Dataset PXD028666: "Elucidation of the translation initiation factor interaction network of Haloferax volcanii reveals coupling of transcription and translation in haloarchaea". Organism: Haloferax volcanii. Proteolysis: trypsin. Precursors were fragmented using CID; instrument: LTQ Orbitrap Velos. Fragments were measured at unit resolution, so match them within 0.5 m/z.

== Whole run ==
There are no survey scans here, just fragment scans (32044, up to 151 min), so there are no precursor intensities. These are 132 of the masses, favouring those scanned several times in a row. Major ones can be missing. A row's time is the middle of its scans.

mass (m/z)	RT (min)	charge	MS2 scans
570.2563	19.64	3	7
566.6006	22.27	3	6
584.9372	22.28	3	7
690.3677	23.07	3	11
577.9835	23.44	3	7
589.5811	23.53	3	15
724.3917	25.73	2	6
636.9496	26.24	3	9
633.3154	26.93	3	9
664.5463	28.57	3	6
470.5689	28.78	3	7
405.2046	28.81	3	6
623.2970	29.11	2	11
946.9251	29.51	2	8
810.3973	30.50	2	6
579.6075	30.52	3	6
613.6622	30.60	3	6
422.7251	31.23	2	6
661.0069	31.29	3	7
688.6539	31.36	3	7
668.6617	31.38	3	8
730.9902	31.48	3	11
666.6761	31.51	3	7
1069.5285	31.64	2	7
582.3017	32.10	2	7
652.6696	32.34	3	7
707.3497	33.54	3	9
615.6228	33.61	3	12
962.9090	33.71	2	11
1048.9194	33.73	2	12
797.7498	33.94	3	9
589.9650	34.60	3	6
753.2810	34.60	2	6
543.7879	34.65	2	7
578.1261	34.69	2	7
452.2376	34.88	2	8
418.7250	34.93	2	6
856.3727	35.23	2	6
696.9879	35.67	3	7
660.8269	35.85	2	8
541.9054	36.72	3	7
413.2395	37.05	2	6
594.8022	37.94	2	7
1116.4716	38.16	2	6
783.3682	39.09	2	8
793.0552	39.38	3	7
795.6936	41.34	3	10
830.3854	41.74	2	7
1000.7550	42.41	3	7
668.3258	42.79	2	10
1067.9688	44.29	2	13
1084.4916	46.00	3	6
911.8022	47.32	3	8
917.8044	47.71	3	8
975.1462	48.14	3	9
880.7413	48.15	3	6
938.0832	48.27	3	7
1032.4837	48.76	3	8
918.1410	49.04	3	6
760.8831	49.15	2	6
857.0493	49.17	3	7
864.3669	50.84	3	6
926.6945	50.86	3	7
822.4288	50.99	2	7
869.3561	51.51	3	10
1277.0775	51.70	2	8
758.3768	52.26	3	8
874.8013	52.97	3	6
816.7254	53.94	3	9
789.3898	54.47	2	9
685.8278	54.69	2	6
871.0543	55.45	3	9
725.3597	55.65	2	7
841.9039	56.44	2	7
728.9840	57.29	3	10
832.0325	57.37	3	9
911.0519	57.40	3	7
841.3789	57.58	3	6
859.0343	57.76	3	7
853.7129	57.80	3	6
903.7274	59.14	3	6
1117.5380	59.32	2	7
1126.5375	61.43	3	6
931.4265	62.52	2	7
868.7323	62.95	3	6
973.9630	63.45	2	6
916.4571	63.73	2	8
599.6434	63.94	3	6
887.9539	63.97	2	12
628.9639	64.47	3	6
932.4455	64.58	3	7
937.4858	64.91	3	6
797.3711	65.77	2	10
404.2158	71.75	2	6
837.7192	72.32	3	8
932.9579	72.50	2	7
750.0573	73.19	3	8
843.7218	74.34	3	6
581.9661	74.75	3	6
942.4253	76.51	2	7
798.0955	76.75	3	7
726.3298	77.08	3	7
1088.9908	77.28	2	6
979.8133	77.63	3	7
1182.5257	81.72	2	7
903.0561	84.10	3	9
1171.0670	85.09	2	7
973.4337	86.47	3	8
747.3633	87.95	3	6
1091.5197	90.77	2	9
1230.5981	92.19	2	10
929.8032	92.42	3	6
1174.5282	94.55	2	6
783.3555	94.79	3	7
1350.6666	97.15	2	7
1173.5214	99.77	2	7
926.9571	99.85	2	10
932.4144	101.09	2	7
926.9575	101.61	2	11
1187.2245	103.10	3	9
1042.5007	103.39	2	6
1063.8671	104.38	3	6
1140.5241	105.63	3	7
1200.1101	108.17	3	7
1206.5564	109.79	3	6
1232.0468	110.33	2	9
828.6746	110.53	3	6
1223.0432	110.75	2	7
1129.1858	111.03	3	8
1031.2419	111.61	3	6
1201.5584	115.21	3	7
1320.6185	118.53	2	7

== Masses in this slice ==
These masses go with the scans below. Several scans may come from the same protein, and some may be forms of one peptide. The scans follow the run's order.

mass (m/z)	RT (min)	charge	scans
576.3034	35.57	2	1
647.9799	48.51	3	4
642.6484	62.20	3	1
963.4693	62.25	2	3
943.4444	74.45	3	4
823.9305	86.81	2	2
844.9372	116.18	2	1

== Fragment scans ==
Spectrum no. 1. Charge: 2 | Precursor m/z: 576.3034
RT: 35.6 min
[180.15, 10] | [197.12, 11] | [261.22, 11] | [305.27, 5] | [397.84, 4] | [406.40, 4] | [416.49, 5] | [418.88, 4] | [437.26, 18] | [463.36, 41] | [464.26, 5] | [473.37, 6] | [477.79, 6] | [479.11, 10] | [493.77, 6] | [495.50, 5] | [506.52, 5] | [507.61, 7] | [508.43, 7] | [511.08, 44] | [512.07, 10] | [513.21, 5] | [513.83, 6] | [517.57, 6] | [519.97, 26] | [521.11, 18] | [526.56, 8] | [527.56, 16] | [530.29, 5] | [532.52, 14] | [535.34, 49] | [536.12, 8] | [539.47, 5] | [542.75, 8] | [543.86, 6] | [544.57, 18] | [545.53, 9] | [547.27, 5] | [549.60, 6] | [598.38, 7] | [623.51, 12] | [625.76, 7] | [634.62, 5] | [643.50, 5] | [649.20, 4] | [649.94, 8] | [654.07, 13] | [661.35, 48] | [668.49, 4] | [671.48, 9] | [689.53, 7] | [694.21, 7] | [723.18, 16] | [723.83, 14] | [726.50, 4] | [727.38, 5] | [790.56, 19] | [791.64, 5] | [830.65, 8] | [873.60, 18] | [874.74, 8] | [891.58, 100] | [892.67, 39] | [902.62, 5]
First choice: LM(+15.99)TEVVGTGTK
Match probability: 0.99
Fragment ions: [(261.22, "b2"), (305.27, "y3"), (406.40, "y4"), (463.36, "y5"), (464.26, "y5 M+1"), (473.37, "b4-H2O"), (511.08, "y10-H2O(2+)"), (519.97, "y10(2+)"), (643.50, "y7-H2O"), (661.35, "y7"), (671.48, "b6-H2O"), (689.53, "b6"), (790.56, "y8"), (791.64, "y8 M+1"), (873.60, "y9-H2O"), (874.74, "y9-H2O M+1"), (891.58, "y9"), (892.67, "y9 M+1")]

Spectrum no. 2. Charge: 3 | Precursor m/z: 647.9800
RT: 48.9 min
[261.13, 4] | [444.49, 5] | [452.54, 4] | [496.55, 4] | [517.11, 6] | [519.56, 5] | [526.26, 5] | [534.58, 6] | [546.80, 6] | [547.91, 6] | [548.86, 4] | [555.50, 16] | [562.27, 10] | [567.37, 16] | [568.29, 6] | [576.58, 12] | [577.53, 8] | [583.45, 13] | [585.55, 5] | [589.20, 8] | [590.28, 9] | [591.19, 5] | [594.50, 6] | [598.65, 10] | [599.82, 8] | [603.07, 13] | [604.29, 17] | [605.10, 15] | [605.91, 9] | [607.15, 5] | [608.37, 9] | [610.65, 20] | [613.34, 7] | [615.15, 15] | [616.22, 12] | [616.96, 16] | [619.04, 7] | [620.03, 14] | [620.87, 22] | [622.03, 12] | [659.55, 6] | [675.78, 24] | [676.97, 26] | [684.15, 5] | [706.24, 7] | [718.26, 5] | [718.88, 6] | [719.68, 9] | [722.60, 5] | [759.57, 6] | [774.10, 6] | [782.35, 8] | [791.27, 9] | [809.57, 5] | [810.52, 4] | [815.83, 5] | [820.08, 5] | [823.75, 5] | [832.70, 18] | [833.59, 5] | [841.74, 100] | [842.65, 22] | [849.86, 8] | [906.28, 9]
First choice: LM(+15.99)TEVVGTGTKSAEDMTR
Match probability: 0.99
Fragment ions: [(261.13, "b2"), (562.27, "a5"), (567.37, "b11(2+)"), (590.28, "b5"), (598.65, "y11(2+)"), (610.65, "y17(3+) or b12(2+)"), (676.97, "y13(2+)"), (791.27, "y15(2+) or y7-H2O"), (841.74, "y16(2+)")]

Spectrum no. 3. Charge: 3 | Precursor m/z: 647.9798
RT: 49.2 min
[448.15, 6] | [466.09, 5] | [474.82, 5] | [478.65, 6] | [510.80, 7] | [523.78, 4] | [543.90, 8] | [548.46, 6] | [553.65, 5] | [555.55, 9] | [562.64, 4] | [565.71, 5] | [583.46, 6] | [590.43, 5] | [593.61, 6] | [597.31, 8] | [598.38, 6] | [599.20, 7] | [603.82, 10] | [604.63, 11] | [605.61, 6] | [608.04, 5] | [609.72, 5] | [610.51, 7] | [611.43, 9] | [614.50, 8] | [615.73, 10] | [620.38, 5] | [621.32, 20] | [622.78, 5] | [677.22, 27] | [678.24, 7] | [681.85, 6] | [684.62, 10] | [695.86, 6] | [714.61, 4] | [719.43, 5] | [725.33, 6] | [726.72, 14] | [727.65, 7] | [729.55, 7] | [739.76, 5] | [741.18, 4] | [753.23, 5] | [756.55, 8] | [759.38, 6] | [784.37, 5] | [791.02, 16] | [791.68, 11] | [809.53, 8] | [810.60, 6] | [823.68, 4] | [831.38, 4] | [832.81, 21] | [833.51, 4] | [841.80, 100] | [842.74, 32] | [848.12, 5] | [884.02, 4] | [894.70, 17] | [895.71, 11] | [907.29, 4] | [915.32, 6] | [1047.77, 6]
First choice: LM(+15.99)TEVVGTGTKSAEDMTR
Match probability: 0.99
Fragment ions: [(677.22, "y13(2+)"), (726.72, "y14(2+)"), (791.02, "y15(2+)"), (809.53, "y7"), (841.80, "y16(2+)")]

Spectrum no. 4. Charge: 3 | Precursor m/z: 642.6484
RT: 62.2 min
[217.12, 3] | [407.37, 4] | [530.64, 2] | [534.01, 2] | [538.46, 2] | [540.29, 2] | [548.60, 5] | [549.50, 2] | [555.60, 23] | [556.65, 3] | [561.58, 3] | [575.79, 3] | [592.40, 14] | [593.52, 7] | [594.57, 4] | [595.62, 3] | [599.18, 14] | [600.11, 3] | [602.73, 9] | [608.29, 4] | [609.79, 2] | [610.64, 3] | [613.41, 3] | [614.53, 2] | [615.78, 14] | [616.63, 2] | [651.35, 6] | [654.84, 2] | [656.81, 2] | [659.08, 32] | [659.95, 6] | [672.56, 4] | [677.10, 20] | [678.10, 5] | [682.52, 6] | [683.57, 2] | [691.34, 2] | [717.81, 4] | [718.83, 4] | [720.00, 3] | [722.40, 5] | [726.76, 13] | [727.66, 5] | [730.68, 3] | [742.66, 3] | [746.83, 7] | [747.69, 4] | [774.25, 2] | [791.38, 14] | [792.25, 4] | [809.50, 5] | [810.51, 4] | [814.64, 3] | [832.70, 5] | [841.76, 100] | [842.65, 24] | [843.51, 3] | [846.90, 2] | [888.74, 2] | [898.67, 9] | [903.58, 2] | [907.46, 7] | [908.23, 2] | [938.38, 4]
Relative to scan 3, this peptide measures about 15.99 Da lighter. The peaks in common include that scan's y7, y13(2+), y14(2+) and y16(2+).
First choice: LMTEVVGTGTKSAEDMTR
Match probability: 0.99
Fragment ions: [(407.37, "y3"), (555.60, "y16-H2O(3+)"), (599.18, "y11(2+) or y17-H2O(3+)"), (602.73, "b12(2+)"), (651.35, "y5"), (677.10, "y13(2+)"), (722.40, "y6"), (726.76, "y14(2+)"), (791.38, "y7-H2O or y15(2+)"), (809.50, "y7"), (841.76, "y16(2+)")]

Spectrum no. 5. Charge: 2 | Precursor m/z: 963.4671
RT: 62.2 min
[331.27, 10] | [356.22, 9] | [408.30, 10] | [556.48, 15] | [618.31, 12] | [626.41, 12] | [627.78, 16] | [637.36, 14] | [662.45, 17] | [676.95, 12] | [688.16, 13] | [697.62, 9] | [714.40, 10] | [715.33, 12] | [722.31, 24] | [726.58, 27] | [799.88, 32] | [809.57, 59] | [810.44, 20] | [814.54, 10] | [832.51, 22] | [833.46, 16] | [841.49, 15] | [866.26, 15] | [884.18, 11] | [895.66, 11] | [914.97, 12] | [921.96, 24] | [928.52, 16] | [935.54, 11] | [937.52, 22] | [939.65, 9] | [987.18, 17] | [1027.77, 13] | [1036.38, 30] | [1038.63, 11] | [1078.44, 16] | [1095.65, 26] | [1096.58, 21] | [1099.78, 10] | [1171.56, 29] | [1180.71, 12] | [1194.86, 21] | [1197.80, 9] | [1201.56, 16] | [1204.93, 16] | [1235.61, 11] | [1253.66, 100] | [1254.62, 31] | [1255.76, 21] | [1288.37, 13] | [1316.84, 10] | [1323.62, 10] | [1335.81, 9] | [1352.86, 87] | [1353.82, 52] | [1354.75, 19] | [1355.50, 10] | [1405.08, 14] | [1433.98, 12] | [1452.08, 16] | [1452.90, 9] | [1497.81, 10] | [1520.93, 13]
The same neutral mass as scan 4, at another charge and at about the same time. Recurring here: that scan's y6, y7, y13(2+), y14(2+) and y16(2+).
First choice: LMTEVVGTGTKSAEDMTR
Match probability: 0.99
Fragment ions: [(556.48, "b5-H2O"), (676.95, "y13(2+)"), (722.31, "y6"), (726.58, "y14(2+)"), (809.57, "y7"), (810.44, "y7 M+1"), (841.49, "y16(2+)"), (937.52, "y8"), (1038.63, "y9"), (1095.65, "y10"), (1096.58, "y10 M+1"), (1099.78, "b11-H2O"), (1204.93, "b12"), (1235.61, "y12-H2O"), (1253.66, "y12"), (1254.62, "y12 M+1"), (1335.81, "y13-NH3"), (1352.86, "y13"), (1353.82, "y13 M+1"), (1452.08, "y14"), (1452.90, "y14 M+1")]

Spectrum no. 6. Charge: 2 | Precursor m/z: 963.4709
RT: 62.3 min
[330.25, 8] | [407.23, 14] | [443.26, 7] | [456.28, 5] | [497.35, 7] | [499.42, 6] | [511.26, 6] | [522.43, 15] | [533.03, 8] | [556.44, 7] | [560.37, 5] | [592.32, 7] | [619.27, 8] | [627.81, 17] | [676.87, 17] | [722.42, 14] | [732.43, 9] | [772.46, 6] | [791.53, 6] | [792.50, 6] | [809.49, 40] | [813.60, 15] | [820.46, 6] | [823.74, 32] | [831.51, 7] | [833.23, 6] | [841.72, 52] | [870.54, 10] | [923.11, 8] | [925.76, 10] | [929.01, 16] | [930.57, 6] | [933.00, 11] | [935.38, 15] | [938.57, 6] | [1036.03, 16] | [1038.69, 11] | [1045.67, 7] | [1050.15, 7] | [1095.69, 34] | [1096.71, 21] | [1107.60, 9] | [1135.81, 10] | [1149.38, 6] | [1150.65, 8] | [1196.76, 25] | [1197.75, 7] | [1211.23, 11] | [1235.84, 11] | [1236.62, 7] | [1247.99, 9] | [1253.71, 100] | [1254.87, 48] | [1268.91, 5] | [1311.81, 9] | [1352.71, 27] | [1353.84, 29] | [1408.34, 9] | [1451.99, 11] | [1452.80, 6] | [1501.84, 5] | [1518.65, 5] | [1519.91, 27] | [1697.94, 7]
Same neutral mass as scan 4, at another charge and at about the same time. Shared peaks include scan 4's y3, y6, y7, y13(2+) and y16(2+).
First choice: LMTEVVGTGTKSAEDMTR
Match probability: 0.99
Fragment ions: [(407.23, "y3"), (522.43, "y4"), (556.44, "b5-H2O"), (676.87, "y13(2+)"), (722.42, "y6"), (791.53, "y7-H2O"), (809.49, "y7"), (813.60, "b8-H2O"), (831.51, "b8"), (841.72, "y16(2+)"), (870.54, "b9-H2O"), (1038.69, "y9"), (1095.69, "y10"), (1096.71, "y10 M+1"), (1196.76, "y11"), (1197.75, "y11 M+1"), (1253.71, "y12"), (1254.87, "y12 M+1"), (1352.71, "y13"), (1451.99, "y14"), (1452.80, "y14 M+1"), (1501.84, "b15-H2O"), (1519.91, "b15")]

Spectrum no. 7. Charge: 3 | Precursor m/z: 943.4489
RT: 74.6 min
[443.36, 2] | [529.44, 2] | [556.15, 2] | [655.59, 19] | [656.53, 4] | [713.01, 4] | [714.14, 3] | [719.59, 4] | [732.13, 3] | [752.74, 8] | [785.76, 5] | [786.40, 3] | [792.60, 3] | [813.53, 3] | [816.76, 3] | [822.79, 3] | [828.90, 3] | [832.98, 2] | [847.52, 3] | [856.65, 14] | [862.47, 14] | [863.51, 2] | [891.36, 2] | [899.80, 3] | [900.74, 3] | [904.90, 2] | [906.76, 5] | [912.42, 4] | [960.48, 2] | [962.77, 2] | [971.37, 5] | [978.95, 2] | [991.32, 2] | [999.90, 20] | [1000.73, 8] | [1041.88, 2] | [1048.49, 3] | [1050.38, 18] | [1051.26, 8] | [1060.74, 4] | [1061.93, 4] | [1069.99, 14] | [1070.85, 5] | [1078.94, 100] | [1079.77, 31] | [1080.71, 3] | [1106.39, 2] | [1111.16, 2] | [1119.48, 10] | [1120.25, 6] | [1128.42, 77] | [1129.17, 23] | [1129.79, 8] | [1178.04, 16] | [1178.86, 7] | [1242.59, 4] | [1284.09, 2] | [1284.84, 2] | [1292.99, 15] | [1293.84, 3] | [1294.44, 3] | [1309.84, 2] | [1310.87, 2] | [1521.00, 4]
Relative to scan 4, this peptide measures about 902.40 Da heavier. Shifted by that mass, divided by the ion's charge: that scan's y13(2+) to 1128.42 (y21(2+) here), y14(2+) to 1178.04 (y22(2+) here), y16(2+) to 1292.99 (y24(2+) here).
First choice: LMTEVVGTGTKSAEDMTREQASEAMR
Match probability: 0.90
Fragment ions: [(655.59, "y11(2+)"), (856.65, "y15(2+)"), (862.47, "y24(3+)"), (999.90, "y18(2+)"), (1050.38, "y19(2+)"), (1078.94, "y20(2+)"), (1119.48, "y21-NH3(2+) or y21-H2O(2+)"), (1128.42, "y21(2+)"), (1178.04, "y22(2+)"), (1292.99, "y24(2+)")]

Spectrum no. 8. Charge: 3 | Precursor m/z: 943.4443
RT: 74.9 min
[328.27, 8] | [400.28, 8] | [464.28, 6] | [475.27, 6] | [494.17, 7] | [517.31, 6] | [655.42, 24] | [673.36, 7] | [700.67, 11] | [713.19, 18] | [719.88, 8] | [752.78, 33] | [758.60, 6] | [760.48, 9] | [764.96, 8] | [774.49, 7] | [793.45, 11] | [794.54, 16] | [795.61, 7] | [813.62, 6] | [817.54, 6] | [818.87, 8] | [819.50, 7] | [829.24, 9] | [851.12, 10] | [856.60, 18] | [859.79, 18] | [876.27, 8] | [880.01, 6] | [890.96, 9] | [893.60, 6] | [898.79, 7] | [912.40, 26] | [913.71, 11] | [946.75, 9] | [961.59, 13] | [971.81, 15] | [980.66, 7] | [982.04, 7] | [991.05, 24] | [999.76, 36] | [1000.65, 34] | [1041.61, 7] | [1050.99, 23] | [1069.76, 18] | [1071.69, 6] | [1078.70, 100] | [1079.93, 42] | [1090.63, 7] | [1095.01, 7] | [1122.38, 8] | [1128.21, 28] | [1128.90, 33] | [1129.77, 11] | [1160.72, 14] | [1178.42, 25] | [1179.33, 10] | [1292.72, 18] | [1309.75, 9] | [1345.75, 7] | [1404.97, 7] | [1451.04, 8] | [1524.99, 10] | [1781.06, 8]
The same precursor as scan 7 and at about the same time. Shared peaks include scan 7's y15(2+), y18(2+), y20(2+), y21(2+) and y24(2+).
First choice: LMTEVVGTGTKSAEDMTREQASEAMR
Match probability: 0.90
Fragment ions: [(328.27, "b3-H2O"), (475.27, "b4"), (655.42, "b6-H2O or y11(2+)"), (673.36, "b6"), (700.67, "y19(3+)"), (752.78, "y21(3+)"), (760.48, "b15(2+)"), (774.49, "y7-H2O"), (856.60, "y15(2+)"), (876.27, "b17(2+)"), (961.59, "a10"), (999.76, "y18(2+)"), (1069.76, "y20-H2O(2+)"), (1078.70, "y20(2+)"), (1128.21, "y21(2+)"), (1178.42, "y10"), (1179.33, "y10 M+1"), (1292.72, "y24(2+)"), (1309.75, "y11")]

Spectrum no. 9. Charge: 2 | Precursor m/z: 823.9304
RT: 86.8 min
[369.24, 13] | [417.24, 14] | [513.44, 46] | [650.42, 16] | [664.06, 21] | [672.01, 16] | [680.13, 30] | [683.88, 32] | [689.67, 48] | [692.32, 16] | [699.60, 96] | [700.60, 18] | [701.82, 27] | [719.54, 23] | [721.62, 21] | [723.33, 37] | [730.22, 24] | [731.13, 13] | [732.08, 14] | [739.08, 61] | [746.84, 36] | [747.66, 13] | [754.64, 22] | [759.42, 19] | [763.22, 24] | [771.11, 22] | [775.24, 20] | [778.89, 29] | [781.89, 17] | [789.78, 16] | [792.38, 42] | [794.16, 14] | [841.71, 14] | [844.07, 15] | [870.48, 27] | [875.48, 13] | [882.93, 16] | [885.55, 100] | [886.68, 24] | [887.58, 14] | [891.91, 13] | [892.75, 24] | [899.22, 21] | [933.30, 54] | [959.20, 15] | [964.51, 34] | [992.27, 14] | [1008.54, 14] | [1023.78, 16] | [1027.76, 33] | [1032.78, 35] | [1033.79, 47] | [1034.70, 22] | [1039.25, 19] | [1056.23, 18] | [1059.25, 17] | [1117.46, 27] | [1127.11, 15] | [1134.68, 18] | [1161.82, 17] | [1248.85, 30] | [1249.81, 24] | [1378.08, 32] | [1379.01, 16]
First choice: AVVESEFGEWPLKR
Match probability: 0.99
Fragment ions: [(513.44, "y4"), (689.67, "y11(2+)"), (699.60, "y5"), (700.60, "y5 M+1"), (739.08, "y12(2+)"), (885.55, "y7"), (886.68, "y7 M+1"), (1032.78, "y8"), (1134.68, "b10"), (1161.82, "y9"), (1248.85, "y10"), (1249.81, "y10 M+1"), (1378.08, "y11"), (1379.01, "y11 M+1")]

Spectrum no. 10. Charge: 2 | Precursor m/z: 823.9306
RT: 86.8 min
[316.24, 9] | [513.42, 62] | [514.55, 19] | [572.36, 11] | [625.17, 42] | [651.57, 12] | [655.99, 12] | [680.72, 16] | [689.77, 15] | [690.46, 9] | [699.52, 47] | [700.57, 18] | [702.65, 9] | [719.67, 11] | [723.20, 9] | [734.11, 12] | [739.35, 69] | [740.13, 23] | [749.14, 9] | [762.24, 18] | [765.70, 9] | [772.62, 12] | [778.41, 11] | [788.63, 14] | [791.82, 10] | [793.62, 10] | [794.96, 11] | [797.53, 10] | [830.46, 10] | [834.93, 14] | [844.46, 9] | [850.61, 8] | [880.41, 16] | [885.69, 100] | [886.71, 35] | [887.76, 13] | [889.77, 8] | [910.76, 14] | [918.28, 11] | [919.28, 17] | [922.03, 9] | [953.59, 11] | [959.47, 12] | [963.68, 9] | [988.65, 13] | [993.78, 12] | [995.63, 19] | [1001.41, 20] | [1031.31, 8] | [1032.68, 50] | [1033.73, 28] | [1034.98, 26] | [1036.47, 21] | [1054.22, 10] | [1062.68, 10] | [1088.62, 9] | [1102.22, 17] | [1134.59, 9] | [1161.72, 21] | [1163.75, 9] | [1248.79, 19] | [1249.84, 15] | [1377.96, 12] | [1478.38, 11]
Same precursor as scan 9 and at about the same time. The peaks in common include that scan's b10, y4, y5, y7, y8, y9, y10 and y12(2+).
First choice: AVVESEFGEWPLKR
Match probability: 0.99
Fragment ions: [(513.42, "y4"), (514.55, "y4 M+1"), (625.17, "y10(2+)"), (699.52, "y5"), (700.57, "y5 M+1"), (739.35, "y12(2+)"), (788.63, "y13(2+)"), (885.69, "y7"), (886.71, "y7 M+1"), (1032.68, "y8"), (1033.73, "y8 M+1"), (1134.59, "b10"), (1161.72, "y9"), (1248.79, "y10"), (1249.84, "y10 M+1")]

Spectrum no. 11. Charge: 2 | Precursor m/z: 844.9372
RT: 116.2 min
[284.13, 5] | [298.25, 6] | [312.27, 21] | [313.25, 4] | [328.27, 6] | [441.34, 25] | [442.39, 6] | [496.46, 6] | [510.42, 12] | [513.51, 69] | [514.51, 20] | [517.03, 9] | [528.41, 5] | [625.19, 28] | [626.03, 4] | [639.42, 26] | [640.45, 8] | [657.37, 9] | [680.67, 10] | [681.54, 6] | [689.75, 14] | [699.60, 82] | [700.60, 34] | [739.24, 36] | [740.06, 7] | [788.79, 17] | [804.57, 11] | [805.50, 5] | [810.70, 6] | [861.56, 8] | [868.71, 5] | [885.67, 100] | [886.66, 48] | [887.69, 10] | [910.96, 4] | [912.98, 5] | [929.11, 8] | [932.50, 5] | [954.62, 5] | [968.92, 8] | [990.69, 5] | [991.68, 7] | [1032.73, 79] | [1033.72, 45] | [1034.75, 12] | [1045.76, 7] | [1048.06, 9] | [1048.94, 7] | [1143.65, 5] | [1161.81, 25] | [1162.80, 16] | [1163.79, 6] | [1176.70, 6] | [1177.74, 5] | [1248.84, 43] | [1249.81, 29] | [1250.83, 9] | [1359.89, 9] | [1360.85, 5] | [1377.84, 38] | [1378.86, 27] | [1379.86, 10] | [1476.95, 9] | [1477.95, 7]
Against scan 10, the neutral mass is about 42.01 Da heavier. Shared peaks include scan 10's y5, y7, y8, y9, y10, y10(2+), y12(2+) and y13(2+). Shifted by that mass: that scan's b10 to 1176.70.
First choice: (+42.01)-AVVESEFGEWPLKR
Match probability: 0.99
Fragment ions: [(312.27, "b3"), (441.34, "b4"), (442.39, "b4 M+1"), (496.46, "y4-NH3"), (510.42, "b5-H2O"), (513.51, "y4"), (514.51, "y4 M+1"), (517.03, "y8(2+)"), (528.41, "b5"), (625.19, "y10(2+)"), (639.42, "b6-H2O"), (657.37, "b6"), (680.67, "y11-H2O(2+)"), (689.75, "y11(2+)"), (699.60, "y5"), (700.60, "y5 M+1"), (739.24, "y12(2+)"), (788.79, "y13(2+)"), (804.57, "b7"), (805.50, "b7 M+1"), (810.70, "y6-H2O"), (861.56, "b8"), (868.71, "y7-NH3"), (885.67, "y7"), (886.66, "y7 M+1"), (990.69, "b9"), (1032.73, "y8"), (1033.72, "y8 M+1"), (1161.81, "y9"), (1162.80, "y9 M+1"), (1176.70, "b10"), (1177.74, "b10 M+1"), (1248.84, "y10"), (1249.81, "y10 M+1"), (1359.89, "y11-H2O"), (1377.84, "y11"), (1378.86, "y11 M+1"), (1476.95, "y12"), (1477.95, "y12 M+1")]

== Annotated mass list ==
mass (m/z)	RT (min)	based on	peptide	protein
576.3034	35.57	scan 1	LM(+15.99)TEVVGTGTK	Anthranilate phosphoribosyltransferase (A0A8T5CB29)
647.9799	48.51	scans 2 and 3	LM(+15.99)TEVVGTGTKSAEDMTR	Anthranilate phosphoribosyltransferase (A0A8T5CB29)
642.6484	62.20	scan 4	LMTEVVGTGTKSAEDMTR	Anthranilate phosphoribosyltransferase (A0A8T5CB29)
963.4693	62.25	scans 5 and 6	LMTEVVGTGTKSAEDMTR	Anthranilate phosphoribosyltransferase (A0A8T5CB29)
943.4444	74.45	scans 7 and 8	LMTEVVGTGTKSAEDMTREQASEAMR	Anthranilate phosphoribosyltransferase (A0A8T5CB29)
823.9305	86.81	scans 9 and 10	AVVESEFGEWPLKR	Anthranilate phosphoribosyltransferase (A0A8T5CB29)
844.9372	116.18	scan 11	(+42.01)-AVVESEFGEWPLKR	Anthranilate phosphoribosyltransferase (A0A8T5CB29)

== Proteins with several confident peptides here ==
- Scans 1, 2, 3, 4, 5, 6, 7, 8, 9, 10 and 11: 4 peptides of Anthranilate phosphoribosyltransferase (JK351_08275, A0A8T5CB29). These scans cover residues 2-41 of its 360 residues.